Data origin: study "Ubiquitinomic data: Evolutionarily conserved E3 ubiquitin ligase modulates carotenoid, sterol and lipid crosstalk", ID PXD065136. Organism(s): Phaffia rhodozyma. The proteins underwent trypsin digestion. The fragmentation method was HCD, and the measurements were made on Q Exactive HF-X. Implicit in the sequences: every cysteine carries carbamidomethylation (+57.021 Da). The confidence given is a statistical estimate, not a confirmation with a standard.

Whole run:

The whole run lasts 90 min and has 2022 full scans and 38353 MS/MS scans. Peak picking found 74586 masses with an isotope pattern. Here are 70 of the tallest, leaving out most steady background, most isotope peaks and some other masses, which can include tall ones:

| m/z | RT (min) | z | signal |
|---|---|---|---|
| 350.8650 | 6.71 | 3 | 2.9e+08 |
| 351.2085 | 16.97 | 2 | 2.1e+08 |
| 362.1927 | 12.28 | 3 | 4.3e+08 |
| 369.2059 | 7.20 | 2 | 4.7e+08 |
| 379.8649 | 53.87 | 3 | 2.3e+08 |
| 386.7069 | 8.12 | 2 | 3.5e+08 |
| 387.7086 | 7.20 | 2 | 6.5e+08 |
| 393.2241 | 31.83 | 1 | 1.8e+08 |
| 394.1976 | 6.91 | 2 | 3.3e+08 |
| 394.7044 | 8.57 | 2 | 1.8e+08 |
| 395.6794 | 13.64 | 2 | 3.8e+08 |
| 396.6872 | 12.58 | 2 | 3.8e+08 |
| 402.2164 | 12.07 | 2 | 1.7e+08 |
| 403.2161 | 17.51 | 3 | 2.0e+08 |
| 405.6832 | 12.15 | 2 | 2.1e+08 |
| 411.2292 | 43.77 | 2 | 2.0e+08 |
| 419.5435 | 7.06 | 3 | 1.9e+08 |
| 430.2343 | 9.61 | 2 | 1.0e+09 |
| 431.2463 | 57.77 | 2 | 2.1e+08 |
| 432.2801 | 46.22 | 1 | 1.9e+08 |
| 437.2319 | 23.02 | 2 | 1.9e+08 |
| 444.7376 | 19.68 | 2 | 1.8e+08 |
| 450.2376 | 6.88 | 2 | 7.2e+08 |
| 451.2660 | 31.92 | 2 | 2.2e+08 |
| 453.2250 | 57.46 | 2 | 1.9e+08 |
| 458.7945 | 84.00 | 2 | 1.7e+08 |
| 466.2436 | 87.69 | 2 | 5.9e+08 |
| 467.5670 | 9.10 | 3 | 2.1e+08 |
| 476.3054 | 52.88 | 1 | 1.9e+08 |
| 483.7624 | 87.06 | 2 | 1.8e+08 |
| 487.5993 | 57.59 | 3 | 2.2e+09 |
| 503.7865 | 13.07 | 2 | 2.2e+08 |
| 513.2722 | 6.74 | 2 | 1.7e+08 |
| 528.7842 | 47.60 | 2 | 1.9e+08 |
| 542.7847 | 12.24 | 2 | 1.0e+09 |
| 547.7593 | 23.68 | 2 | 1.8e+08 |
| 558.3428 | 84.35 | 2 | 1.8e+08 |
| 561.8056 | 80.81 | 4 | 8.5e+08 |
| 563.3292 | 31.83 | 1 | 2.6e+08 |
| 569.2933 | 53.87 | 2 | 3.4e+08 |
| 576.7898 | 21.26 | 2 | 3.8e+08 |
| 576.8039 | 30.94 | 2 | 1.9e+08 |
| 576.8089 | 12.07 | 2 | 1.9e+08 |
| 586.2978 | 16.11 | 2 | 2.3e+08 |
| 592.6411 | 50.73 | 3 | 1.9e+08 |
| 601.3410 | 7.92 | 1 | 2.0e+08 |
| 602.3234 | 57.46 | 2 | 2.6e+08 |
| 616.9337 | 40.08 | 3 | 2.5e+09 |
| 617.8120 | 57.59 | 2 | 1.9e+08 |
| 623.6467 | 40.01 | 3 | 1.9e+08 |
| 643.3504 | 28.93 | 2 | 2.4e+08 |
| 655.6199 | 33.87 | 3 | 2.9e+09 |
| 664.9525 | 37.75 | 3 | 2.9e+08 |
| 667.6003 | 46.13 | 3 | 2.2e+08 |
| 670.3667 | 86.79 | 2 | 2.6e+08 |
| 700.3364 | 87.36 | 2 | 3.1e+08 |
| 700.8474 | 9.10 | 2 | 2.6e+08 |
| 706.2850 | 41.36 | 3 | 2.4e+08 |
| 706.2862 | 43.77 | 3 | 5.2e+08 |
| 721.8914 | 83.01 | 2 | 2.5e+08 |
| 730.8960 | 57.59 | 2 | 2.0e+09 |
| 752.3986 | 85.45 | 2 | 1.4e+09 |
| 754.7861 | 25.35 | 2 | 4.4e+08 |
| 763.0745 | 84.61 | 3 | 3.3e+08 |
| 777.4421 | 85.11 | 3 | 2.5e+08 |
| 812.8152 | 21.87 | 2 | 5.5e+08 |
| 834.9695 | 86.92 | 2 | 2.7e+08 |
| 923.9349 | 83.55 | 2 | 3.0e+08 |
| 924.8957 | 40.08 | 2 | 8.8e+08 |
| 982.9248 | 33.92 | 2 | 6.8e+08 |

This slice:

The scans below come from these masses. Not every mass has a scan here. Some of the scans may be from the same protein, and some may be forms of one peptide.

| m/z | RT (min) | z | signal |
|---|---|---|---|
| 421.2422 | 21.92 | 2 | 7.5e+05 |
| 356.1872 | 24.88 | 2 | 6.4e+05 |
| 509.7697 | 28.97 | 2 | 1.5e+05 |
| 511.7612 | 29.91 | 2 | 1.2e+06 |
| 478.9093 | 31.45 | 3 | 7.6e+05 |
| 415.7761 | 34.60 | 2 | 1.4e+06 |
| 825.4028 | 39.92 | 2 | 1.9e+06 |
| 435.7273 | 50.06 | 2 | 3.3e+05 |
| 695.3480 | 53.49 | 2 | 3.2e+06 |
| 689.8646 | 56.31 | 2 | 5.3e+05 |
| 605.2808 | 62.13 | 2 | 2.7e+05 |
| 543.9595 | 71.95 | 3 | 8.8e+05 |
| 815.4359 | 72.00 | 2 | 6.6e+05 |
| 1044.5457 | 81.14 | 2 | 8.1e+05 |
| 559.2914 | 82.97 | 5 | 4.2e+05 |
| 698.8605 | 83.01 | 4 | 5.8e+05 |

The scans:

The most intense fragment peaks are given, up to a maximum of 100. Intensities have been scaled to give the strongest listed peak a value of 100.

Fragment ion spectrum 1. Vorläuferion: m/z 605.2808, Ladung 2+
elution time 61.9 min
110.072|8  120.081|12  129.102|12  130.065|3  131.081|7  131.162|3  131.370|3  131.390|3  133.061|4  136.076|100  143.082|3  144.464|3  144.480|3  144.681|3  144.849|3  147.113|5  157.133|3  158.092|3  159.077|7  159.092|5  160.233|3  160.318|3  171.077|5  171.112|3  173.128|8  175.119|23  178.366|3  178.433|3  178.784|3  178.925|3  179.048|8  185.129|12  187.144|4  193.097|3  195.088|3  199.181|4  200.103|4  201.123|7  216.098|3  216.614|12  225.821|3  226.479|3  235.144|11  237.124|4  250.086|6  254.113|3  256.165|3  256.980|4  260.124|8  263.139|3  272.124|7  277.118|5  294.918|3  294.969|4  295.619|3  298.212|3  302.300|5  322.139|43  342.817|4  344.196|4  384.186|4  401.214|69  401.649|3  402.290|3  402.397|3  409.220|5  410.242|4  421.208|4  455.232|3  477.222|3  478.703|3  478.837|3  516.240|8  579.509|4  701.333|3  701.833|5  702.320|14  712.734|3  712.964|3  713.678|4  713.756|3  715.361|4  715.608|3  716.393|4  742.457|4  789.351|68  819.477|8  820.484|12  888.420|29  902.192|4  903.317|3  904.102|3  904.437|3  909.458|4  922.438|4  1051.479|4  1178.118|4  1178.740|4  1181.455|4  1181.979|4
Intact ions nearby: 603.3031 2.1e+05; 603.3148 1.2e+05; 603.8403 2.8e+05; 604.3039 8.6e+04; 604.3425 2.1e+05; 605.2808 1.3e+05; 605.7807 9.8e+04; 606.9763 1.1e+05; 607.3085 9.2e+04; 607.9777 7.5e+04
Peaks accounted for:
* 175.119 = y1 +R
* 401.214 = y3 +PE
* 516.240 = y4 +D
* 702.320 = y5 +W
* 789.351 = y6 +S
* 888.420 = y7 +V
* 1051.479 = y8 +Y
* 159.077 = b2 +TG
* 322.139 = b3 +Y
* 421.208 = b4 +V
* 158.092 = y1-NH3
* 384.186 = y3-NH3
* 131.081 = a2
* 235.144 = YV-CO internal
* 263.139 = YV internal
* 136.076 = imm. Y
* 159.092 = imm. W
Putative peptide: TGYVSWDPER, 0.99

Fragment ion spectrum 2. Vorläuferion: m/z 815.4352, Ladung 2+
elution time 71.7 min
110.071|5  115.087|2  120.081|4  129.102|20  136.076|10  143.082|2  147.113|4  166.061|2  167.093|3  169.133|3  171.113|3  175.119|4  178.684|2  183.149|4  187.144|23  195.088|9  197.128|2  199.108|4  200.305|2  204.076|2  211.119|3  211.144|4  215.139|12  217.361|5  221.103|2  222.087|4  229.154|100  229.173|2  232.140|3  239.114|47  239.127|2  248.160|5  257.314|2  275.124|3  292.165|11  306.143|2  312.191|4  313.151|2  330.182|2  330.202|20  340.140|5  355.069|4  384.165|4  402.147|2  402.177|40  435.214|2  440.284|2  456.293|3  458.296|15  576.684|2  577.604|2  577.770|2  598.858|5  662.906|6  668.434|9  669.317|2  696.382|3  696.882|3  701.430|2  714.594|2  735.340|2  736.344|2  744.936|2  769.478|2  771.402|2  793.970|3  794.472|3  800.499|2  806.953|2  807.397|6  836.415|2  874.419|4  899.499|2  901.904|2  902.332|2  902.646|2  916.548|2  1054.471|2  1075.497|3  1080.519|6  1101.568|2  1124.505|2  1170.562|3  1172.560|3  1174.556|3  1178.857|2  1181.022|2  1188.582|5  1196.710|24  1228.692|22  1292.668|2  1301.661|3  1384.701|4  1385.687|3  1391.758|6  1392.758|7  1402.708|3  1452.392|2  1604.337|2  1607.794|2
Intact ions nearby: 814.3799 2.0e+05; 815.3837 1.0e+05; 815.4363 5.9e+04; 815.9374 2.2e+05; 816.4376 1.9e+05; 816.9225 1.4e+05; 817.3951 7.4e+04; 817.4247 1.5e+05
Peaks accounted for:
* 147.113 = y1 +K
* 248.160 = y2 +T
* 458.296 = y4 +PL
* 668.434 = y6 +PL
* 769.478 = y7 +T
* 916.548 = y8 +F
* 1228.692 = y11 +PSQ
* 1391.758 = y12 +Y
* 696.382 = y12++
* 239.114 = b2 +TH
* 402.177 = b3 +Y
* 129.102 = y1-H2O
* 440.284 = y4-H2O
* 221.103 = b2-H2O
* 384.165 = b3-H2O
* 211.119 = a2
* 312.191 = TPL internal
* 313.151 = PSQ internal
* 110.071 = imm. H
* 120.081 = imm. F
* 136.076 = imm. Y
* 696.882 = y12++ isotope
* 1392.758 = y12 isotope
Putative peptide: THYPSQFTPLPLTK, 0.99

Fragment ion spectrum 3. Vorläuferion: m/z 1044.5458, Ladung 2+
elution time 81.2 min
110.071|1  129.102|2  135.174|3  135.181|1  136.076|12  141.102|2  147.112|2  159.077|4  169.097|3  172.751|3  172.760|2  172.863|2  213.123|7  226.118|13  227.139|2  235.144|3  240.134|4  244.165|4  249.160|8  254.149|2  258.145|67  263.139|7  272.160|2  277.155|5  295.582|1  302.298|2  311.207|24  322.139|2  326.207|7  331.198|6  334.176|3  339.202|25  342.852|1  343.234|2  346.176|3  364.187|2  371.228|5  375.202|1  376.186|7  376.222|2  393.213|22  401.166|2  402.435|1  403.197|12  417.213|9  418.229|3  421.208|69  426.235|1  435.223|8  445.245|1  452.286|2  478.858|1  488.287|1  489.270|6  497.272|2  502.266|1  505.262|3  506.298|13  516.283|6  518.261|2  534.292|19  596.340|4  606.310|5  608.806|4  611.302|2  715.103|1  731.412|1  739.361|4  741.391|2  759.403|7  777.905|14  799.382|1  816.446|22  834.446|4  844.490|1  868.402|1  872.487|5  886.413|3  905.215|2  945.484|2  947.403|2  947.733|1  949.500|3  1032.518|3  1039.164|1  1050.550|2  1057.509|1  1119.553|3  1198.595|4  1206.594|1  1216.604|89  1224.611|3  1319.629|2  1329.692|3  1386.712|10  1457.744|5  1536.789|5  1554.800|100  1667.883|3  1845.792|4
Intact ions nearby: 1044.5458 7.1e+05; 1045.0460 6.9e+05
Peaks accounted for:
* 147.112 = y1 +K
* 331.198 = y3 +PS
* 418.229 = y4 +S
* 505.262 = y5 +S
* 606.310 = y6 +T
* 816.446 = y8 +PI
* 945.484 = y9 +E
* 1032.518 = y10 +S
* 1119.553 = y11 +S
* 1216.604 = y12 +P
* 608.806 = y12++
* 1329.692 = y13 +I
* 1386.712 = y14 +G
* 1457.744 = y15 +A
* 1554.800 = y16 +P
* 777.905 = y16++
* 1667.883 = y17 +I
* 834.446 = y17++
* 159.077 = b2 +SA
* 258.145 = b3 +V
* 421.208 = b4 +Y
* 534.292 = b5 +I
* 759.403 = b8 +PAG
* 872.487 = b9 +I
* 129.102 = y1-H2O
* 1198.595 = y12-H2O
* 1536.789 = y16-H2O
* 240.134 = b3-H2O
* 403.197 = b4-H2O
* 516.283 = b5-H2O
* 741.391 = b8-H2O
* 393.213 = a4
* 506.298 = a5
* 731.412 = a8
* 844.490 = a9
* 141.102 = PA-CO internal
* 169.097 = PA internal
* 226.118 = PAG internal
* 235.144 = VY-CO internal
* 249.160 = YI-CO internal
* 263.139 = VY internal
* 277.155 = YI internal
* 334.176 = AVY internal
* 339.202 = IPAG internal
* 376.222 = VYI internal
* 401.166 = PSSE internal
* 445.245 = YIPA internal
* 611.302 = PSSEPI internal
* 136.076 = imm. Y
Putative peptide: SAVYIPAGIPSSEPITSSPSK, 0.98

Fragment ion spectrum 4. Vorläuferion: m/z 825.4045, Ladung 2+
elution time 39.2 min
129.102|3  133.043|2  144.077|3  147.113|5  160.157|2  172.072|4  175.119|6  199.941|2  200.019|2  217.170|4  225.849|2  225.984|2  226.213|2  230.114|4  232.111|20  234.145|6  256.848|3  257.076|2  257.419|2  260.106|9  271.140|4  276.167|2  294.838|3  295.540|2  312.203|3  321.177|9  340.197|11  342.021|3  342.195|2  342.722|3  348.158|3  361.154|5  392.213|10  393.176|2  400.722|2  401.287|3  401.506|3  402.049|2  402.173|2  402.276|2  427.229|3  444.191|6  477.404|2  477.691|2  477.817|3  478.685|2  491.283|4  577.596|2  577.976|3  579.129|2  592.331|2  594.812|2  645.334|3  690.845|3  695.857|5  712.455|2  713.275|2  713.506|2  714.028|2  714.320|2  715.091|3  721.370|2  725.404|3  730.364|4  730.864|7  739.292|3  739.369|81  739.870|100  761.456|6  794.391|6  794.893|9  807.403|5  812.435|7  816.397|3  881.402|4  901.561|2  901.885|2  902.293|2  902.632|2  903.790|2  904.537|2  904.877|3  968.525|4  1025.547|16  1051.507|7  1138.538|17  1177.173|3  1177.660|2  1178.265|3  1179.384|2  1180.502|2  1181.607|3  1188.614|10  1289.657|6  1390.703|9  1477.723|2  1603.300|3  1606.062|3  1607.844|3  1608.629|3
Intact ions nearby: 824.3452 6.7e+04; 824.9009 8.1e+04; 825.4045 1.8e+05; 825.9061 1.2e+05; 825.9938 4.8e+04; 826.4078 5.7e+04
Peaks accounted for:
* 175.119 = y1 +R
* 725.404 = y6
* 812.435 = y7 +S
* 968.525 = y9 +GV
* 1025.547 = y10 +G
* 1188.614 = y11 +Y
* 594.812 = y11++
* 1289.657 = y12 +T
* 645.334 = y12++
* 1390.703 = y13 +T
* 695.857 = y13++
* 260.106 = b2 +CV
* 361.154 = b3 +T
* 444.191 = b4-H2O
* 133.043 = a1
* 232.111 = a2
* 816.397 = precursor-H2O++
Putative peptide: CVTTYGGVSHTQLAR, 0.99

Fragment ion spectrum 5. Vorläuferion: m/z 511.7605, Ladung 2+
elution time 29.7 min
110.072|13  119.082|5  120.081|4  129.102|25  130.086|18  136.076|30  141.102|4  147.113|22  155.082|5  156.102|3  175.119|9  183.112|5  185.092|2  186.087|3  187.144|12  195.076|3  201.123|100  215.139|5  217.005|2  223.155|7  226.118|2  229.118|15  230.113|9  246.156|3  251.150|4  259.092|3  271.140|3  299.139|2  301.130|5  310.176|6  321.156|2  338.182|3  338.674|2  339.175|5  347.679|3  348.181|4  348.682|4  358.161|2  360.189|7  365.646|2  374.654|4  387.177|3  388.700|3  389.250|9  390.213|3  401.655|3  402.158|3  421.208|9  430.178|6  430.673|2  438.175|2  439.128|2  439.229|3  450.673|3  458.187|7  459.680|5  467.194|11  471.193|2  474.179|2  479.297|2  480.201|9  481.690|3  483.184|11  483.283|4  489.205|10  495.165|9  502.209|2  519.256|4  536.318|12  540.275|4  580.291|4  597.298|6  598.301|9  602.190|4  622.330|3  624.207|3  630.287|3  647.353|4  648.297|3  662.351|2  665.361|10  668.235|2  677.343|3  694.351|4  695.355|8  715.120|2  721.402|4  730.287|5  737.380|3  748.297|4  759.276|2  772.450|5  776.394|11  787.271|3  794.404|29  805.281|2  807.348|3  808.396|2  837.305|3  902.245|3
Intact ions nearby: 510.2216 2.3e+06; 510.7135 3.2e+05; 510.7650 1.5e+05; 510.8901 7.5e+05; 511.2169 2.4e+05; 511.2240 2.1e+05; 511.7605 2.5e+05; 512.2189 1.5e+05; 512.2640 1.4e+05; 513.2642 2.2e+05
Peaks accounted for:
* 147.113 = y1 +K
* 389.250 = y2 +K[+114.0429]
* 536.318 = y3 +F
* 665.361 = y4 +E
* 794.404 = y5 +E
* 229.118 = b2 +DI
* 358.161 = b3 +E
* 129.102 = y1-H2O
* 130.086 = y1-NH3
* 647.353 = y4-H2O
* 776.394 = y5-H2O
* 388.700 = y5-H2O++
* 201.123 = a2
* 519.256 = EFK[+114.0429] internal
* 648.297 = EEFK[+114.0429] internal
* 120.081 = imm. F
Putative peptide: DIEEFK[+114.0429]K, 0.98

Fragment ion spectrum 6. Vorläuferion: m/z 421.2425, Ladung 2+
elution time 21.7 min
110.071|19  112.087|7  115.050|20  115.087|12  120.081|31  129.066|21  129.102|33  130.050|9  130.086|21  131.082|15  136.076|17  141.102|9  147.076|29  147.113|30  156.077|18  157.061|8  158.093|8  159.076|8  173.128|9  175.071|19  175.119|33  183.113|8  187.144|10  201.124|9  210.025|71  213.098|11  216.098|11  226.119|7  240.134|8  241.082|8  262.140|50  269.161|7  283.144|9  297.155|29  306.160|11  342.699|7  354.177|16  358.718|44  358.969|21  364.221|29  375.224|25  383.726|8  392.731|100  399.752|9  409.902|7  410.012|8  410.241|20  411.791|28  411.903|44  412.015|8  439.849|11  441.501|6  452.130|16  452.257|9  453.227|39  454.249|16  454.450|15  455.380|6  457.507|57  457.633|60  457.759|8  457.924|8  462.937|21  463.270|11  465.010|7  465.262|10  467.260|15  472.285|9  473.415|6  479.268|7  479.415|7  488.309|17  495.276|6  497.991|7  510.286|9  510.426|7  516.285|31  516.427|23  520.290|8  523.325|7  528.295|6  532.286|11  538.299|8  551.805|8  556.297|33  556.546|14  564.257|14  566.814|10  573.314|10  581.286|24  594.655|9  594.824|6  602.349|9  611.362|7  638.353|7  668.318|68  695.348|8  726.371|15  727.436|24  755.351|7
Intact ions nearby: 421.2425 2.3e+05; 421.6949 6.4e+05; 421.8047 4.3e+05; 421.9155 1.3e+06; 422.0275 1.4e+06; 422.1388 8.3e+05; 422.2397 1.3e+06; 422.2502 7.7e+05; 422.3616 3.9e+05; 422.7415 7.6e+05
Peaks accounted for:
* 147.113 = y1 +K
* 262.140 = y2 +D
* 375.224 = y3 +L
* 392.731 = y8++
* 129.066 = b2 +GA
* 226.119 = b3 +P
* 297.155 = b4 +A
* 410.241 = b5 +L
* 467.260 = b6 +G
* 129.102 = y1-H2O
* 130.086 = y1-NH3
* 383.726 = y8-H2O++
* 269.161 = a4
Putative peptide: GAPALGLDK, 0.99

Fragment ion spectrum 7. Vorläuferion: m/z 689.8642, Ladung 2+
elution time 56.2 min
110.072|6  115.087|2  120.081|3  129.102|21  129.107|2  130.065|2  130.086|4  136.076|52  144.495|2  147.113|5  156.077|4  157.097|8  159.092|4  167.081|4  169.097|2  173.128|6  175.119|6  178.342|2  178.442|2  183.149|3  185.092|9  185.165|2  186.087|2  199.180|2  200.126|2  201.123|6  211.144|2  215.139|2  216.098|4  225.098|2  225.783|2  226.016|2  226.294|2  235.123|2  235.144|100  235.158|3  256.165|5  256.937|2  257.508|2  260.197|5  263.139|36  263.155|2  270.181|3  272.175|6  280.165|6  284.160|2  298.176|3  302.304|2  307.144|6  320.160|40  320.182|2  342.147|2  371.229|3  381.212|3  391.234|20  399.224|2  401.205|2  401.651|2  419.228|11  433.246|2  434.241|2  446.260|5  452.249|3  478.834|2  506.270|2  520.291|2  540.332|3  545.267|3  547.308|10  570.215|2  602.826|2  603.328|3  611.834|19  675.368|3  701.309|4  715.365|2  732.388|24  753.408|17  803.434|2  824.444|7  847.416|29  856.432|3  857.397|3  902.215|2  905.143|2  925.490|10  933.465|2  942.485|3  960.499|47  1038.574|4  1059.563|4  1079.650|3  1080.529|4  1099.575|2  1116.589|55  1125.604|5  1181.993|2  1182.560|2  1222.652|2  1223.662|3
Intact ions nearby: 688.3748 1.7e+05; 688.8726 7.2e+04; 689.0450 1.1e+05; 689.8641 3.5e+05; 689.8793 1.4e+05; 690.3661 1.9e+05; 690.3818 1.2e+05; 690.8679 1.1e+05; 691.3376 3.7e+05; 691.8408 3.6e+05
Peaks accounted for:
* 147.113 = y1 +K
* 260.197 = y2 +I
* 446.260 = y4 +GE
* 547.308 = y5 +T
* 675.368 = y6 +Q
* 732.388 = y7 +G
* 847.416 = y8 +D
* 960.499 = y9 +I
* 1059.563 = y10 +V
* 1116.589 = y11 +G
* 263.139 = b2 +YV
* 320.160 = b3 +G
* 419.228 = b4 +V
* 933.465 = b9
* 129.102 = y1-H2O
* 130.086 = y1-NH3
* 371.229 = y3-H2O
* 715.365 = y7-NH3
* 942.485 = y9-H2O
* 235.144 = a2
* 391.234 = a4
* 186.087 = GQ internal
* 256.165 = VGV internal
* 270.181 = GVI internal
* 401.205 = TGEI internal
* 136.076 = imm. Y
Putative peptide: YVGVIDGQTGEIK, 0.99
Probable co-eluting peptide: GVPSLTAPHVICK, charge 2, m/z 689.88; its peaks: b2 157.097, y2 307.144, y6 753.408, y7 824.444, y8 925.490, y9 1038.574, y10 1125.604, y11 1222.652

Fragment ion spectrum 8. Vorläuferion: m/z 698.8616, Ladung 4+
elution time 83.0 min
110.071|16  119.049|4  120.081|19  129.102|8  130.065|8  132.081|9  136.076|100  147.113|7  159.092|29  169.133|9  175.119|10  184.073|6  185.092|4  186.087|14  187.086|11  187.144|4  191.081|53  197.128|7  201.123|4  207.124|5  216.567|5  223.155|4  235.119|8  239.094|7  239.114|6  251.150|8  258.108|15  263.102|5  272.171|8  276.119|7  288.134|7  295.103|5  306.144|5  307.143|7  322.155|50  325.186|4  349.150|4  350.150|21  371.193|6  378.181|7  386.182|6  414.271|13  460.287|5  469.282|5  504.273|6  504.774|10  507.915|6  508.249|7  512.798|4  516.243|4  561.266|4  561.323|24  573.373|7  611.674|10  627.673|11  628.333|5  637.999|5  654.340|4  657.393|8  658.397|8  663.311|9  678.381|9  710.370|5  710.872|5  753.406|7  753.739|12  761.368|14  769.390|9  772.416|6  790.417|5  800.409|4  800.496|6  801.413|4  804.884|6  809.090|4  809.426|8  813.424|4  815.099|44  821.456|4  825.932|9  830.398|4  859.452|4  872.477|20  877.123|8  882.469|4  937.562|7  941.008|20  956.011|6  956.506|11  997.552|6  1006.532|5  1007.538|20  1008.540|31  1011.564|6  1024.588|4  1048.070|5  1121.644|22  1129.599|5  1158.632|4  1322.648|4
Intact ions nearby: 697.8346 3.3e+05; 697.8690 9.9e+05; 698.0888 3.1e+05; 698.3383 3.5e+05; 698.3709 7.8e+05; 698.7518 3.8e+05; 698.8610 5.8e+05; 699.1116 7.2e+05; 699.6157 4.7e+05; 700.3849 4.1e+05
Peaks accounted for:
* 175.119 = y1 +R
* 460.287 = y4 +TAL
* 573.373 = y5 +I
* 800.496 = y7 +NL
* 937.562 = y8 +H
* 469.282 = y8++
* 1024.588 = y9 +S
* 512.798 = y9++
* 1121.644 = y10 +P
* 561.323 = y10++
* 678.381 = y12++ +PH
* 772.416 = y14++ +ST
* 872.477 = y16++ +LS
* 941.008 = y17++ +H
* 627.673 = y17+++
* 997.552 = y18++ +L
* 1048.070 = y19++ +T
* 1129.599 = y20++ +Y
* 753.406 = y20+++
* 815.099 = y22+++ +GQ
* 877.123 = y23+++ +W
* 350.150 = b2 +YW
* 516.243 = b8-H2O++
* 322.155 = a2
* 185.092 = PS internal
* 186.087 = GQ internal
* 201.123 = LS internal
* 207.124 = PH-CO internal
* 223.155 = LH-CO internal
* 235.119 = PH internal
* 251.150 = LH internal
* 258.108 = SST-H2O internal
* 276.119 = SST internal
* 349.150 = GQY internal
* 110.071 = imm. H
* 136.076 = imm. Y
* 159.092 = imm. W
* 753.739 = y20+++ isotope
Putative peptide: YWGQYTLHLSSTPHPSHNLITALR, 0.99

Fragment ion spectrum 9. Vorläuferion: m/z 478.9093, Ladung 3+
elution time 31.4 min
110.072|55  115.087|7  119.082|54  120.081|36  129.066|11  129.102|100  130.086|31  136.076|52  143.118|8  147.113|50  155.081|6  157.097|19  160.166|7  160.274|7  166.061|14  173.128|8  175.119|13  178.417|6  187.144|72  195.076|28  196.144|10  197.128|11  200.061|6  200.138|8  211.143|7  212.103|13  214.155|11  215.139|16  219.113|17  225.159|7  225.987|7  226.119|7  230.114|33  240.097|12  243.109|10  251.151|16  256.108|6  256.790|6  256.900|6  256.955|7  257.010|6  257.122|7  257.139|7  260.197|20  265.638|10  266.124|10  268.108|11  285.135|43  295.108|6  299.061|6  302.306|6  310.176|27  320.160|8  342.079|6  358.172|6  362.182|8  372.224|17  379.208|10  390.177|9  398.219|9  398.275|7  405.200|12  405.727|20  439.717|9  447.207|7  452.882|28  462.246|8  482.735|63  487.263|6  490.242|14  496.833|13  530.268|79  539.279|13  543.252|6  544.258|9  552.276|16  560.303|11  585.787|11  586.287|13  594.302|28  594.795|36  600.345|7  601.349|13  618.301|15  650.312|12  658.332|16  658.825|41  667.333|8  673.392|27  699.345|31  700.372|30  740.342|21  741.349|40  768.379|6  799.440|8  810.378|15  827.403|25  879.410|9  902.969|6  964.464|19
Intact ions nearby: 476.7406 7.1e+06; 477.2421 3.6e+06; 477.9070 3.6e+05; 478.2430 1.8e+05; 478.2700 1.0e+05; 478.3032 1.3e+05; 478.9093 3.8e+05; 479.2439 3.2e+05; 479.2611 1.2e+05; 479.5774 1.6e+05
Peaks accounted for:
* 147.113 = y1 +K
* 310.176 = y2 +Y
* 552.276 = y4 +NQ
* 699.345 = y5 +F
* 827.403 = y6 +Q
* 964.464 = y7 +H
* 482.735 = y7++
* 539.279 = y8++ +I
* 667.333 = y10++ +QQ
* 230.114 = b2 +TQ
* 358.172 = b3 +Q
* 129.102 = y1-H2O
* 130.086 = y1-NH3
* 810.378 = y6-NH3
* 594.795 = y9-NH3++
* 658.825 = y10-NH3++
* 212.103 = b2-H2O
* 490.242 = b8-H2O++
* 379.208 = QIH internal
* 390.177 = QFN internal
* 110.072 = imm. H
* 120.081 = imm. F
* 136.076 = imm. Y
Putative peptide: TQQIHQFNQYK, 0.99

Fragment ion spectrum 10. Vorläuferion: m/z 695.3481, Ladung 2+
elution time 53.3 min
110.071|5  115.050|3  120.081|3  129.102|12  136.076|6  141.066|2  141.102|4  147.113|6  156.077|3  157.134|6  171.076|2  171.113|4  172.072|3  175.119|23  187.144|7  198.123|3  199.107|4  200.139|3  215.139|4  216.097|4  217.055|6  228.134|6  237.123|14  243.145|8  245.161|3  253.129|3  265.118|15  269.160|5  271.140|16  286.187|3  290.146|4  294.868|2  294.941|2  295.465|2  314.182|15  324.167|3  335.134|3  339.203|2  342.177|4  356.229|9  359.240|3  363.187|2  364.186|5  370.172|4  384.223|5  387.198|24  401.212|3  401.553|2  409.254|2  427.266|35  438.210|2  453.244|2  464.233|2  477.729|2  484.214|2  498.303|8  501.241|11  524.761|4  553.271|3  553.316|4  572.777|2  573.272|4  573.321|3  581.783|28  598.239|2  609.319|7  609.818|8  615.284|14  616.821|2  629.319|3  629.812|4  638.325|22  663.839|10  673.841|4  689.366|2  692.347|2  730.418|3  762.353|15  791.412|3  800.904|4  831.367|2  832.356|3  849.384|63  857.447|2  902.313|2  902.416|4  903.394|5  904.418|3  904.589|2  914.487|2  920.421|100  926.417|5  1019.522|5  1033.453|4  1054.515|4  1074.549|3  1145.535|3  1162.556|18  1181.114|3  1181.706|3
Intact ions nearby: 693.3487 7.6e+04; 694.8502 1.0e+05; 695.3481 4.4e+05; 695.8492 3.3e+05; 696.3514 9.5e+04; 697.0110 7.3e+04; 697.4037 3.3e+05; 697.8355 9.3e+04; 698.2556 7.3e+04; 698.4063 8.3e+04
Peaks accounted for: nothing assigned
Putative peptide: no confident match

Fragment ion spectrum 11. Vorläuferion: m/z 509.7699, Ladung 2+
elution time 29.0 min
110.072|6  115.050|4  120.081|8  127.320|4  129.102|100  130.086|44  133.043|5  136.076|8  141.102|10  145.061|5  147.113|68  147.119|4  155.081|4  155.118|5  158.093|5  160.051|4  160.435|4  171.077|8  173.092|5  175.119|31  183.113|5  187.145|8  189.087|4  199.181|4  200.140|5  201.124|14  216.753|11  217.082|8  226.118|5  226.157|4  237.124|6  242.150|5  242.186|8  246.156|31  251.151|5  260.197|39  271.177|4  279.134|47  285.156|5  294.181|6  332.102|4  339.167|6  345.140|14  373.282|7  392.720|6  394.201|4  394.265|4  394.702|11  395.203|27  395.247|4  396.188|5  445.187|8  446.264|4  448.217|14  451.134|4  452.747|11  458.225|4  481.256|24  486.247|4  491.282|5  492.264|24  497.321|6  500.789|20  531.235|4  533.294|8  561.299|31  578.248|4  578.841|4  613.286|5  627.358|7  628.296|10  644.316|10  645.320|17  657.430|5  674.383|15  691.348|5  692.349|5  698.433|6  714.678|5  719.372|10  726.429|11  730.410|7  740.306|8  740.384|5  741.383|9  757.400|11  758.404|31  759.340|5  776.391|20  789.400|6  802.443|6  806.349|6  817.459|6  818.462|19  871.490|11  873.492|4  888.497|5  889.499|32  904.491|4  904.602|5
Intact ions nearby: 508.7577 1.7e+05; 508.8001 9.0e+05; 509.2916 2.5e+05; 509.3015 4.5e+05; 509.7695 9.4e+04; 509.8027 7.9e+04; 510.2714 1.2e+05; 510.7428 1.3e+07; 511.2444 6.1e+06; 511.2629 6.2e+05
Peaks accounted for:
* 147.113 = y1 +K
* 260.197 = y2 +L
* 446.264 = y4 +GE
* 533.294 = y5 +S
* 719.372 = y6 +W
* 776.391 = y7 +G
* 486.247 = b3 +K[+114.0429]GW
* 759.340 = b6 +SGE
* 129.102 = y1-H2O
* 130.086 = y1-NH3
* 242.186 = y2-H2O
Putative peptide: K[+114.0429]GWSGELK, 0.99
Probable co-eluting peptide: KACNGLLLK, charge 2, m/z 508.80; its peaks: b2 200.140, y3 373.282, b5 531.235, b6 644.316, y6 657.430, b7 757.400, y7 817.459, y8 888.497

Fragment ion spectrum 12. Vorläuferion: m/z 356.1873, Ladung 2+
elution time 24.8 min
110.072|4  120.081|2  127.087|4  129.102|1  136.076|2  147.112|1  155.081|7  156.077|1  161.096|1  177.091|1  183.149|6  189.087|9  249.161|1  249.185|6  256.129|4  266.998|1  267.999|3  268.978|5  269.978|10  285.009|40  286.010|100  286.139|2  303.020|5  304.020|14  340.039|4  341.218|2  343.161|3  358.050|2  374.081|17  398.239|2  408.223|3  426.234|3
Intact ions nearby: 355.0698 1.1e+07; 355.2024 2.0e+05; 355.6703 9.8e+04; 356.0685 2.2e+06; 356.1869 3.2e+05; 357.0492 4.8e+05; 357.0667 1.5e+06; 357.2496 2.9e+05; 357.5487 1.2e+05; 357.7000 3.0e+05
Peaks accounted for: nothing assigned
Putative peptide: unassigned

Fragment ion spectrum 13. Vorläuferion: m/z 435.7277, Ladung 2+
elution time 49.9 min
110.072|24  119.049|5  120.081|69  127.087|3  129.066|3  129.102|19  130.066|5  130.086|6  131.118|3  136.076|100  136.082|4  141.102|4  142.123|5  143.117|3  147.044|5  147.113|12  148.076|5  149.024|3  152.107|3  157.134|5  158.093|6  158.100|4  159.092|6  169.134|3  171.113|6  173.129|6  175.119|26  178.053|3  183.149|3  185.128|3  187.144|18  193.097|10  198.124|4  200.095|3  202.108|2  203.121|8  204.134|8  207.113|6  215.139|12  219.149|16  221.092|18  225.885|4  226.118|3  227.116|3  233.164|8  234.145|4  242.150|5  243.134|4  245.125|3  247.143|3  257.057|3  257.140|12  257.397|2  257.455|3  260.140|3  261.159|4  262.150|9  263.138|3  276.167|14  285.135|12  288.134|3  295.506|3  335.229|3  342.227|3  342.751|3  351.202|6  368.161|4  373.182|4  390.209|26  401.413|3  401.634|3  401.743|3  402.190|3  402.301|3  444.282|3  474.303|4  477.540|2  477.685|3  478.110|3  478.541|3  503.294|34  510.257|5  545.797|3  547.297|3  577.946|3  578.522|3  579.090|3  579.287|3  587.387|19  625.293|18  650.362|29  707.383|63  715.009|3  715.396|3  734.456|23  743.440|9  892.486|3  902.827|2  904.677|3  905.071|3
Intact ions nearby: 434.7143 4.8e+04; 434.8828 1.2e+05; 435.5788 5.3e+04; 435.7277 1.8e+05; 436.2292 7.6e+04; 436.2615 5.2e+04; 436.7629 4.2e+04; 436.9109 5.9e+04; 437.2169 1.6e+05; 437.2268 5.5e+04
Peaks accounted for:
* 175.119 = y1 +R
* 262.150 = y2 +S
* 390.209 = y3 +Q
* 503.294 = y4 +L
* 650.362 = y5 +F
* 707.383 = y6 +G
* 221.092 = b2 +YG
* 368.161 = b3 +F
* 158.093 = y1-NH3
* 245.125 = y2-NH3
* 373.182 = y3-NH3
* 193.097 = a2
* 233.164 = FL-CO internal
* 242.150 = LQ internal
* 261.159 = FL internal
* 120.081 = imm. F
* 136.076 = imm. Y
Putative peptide: YGFLQSR, 0.99

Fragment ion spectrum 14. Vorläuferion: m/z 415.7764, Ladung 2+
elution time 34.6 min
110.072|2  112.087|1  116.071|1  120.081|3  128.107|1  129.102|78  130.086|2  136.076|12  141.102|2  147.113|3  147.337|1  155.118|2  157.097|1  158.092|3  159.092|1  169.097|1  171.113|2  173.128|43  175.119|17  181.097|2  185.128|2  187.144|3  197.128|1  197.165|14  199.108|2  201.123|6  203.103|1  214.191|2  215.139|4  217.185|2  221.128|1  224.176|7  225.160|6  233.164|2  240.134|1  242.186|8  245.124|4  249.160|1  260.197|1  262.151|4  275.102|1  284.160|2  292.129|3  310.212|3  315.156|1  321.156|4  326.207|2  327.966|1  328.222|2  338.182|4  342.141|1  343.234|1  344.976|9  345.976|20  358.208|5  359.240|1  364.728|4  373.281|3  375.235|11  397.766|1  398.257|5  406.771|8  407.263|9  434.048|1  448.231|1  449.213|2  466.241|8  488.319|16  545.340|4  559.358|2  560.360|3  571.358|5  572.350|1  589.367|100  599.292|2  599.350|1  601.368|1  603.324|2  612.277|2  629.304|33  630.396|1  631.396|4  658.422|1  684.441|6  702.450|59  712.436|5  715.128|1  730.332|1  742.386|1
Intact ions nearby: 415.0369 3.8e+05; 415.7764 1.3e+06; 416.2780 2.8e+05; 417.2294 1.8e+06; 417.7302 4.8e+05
Peaks accounted for:
* 175.119 = y1 +R
* 262.151 = y2 +S
* 375.235 = y3 +L
* 488.319 = y4 +I
* 589.367 = y5 +T
* 702.450 = y6 +L
* 242.186 = b2 +KL
* 343.234 = b3 +T
* 158.092 = y1-NH3
* 245.124 = y2-NH3
* 358.208 = y3-NH3
* 571.358 = y5-H2O
* 684.441 = y6-H2O
* 224.176 = b2-H2O
* 225.160 = b2-NH3
* 326.207 = b3-NH3
* 214.191 = a2
* 406.771 = precursor-H2O++
* 407.263 = precursor-NH3++
* 173.128 = LS-CO internal
* 187.144 = LT-CO internal
* 197.128 = LT-H2O internal
* 201.123 = LS internal
* 215.139 = LT internal
* 310.212 = LTI-H2O internal
* 328.222 = LTI internal
* 112.087 = imm. R-NH3
Putative peptide: KLTILSR, 0.99

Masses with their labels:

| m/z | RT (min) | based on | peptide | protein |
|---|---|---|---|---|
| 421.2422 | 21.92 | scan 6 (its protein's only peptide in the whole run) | GAPALGLDK | Phosphate transporter (A0A0F7SKG0) (rests on one peptide) |
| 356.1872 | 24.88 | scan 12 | unlabelled | - |
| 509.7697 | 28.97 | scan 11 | K[+114.0429]GWSGELK | Homoserine dehydrogenase (A0A0F7SU47) |
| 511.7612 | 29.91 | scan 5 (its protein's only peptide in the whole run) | DIEEFK[+114.0429]K | Uncharacterized conserved protein (A0A0F7SS30) (rests on one peptide) |
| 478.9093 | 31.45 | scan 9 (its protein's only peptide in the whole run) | TQQIHQFNQYK | Uncharacterized conserved protein (A0A0F7SVE9) (rests on one peptide) |
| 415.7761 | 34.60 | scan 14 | KLTILSR | Homoserine dehydrogenase (A0A0F7SU47) |
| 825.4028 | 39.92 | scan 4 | CVTTYGGVSHTQLAR | Mannosyltransferase 1, CMT1 (A0A0F7SRQ4) |
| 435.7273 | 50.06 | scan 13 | YGFLQSR | Mannosyltransferase 1, CMT1 (A0A0F7SRQ4) |
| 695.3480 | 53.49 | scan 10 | unlabelled | - |
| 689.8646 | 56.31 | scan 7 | YVGVIDGQTGEIK | Homoserine dehydrogenase (A0A0F7SU47) |
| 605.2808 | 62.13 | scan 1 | TGYVSWDPER | Zinc finger, C2H2-like (A0A0F7SJN1) |
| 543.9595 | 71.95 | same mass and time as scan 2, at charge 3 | THYPSQFTPLPLTK | N-methyltransferase (A0A0F7SGA3) |
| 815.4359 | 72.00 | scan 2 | THYPSQFTPLPLTK | N-methyltransferase (A0A0F7SGA3) |
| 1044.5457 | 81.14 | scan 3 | SAVYIPAGIPSSEPITSSPSK | Homoserine dehydrogenase (A0A0F7SU47) |
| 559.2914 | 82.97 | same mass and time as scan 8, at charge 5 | YWGQYTLHLSSTPHPSHNLITALR | N-methyltransferase (A0A0F7SGA3) |
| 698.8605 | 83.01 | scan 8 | YWGQYTLHLSSTPHPSHNLITALR | N-methyltransferase (A0A0F7SGA3) |

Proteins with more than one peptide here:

- Scans 2 and 8: 2 peptides of N-methyltransferase (A0A0F7SGA3, Phaffia rhodozyma). These scans cover residues 78-91 and 389-412 of its 519 residues.
- Scans 3, 7, 11 and 14: 4 peptides of Homoserine dehydrogenase (A0A0F7SU47, Phaffia rhodozyma). These scans cover residues 44-64, 122-129, 230-236 and 298-310 of its 374 residues.
- Scans 4 and 13: 2 peptides of Mannosyltransferase 1, CMT1 (A0A0F7SRQ4, Phaffia rhodozyma). These scans cover residues 517-523 and 1048-1062 of its 1131 residues.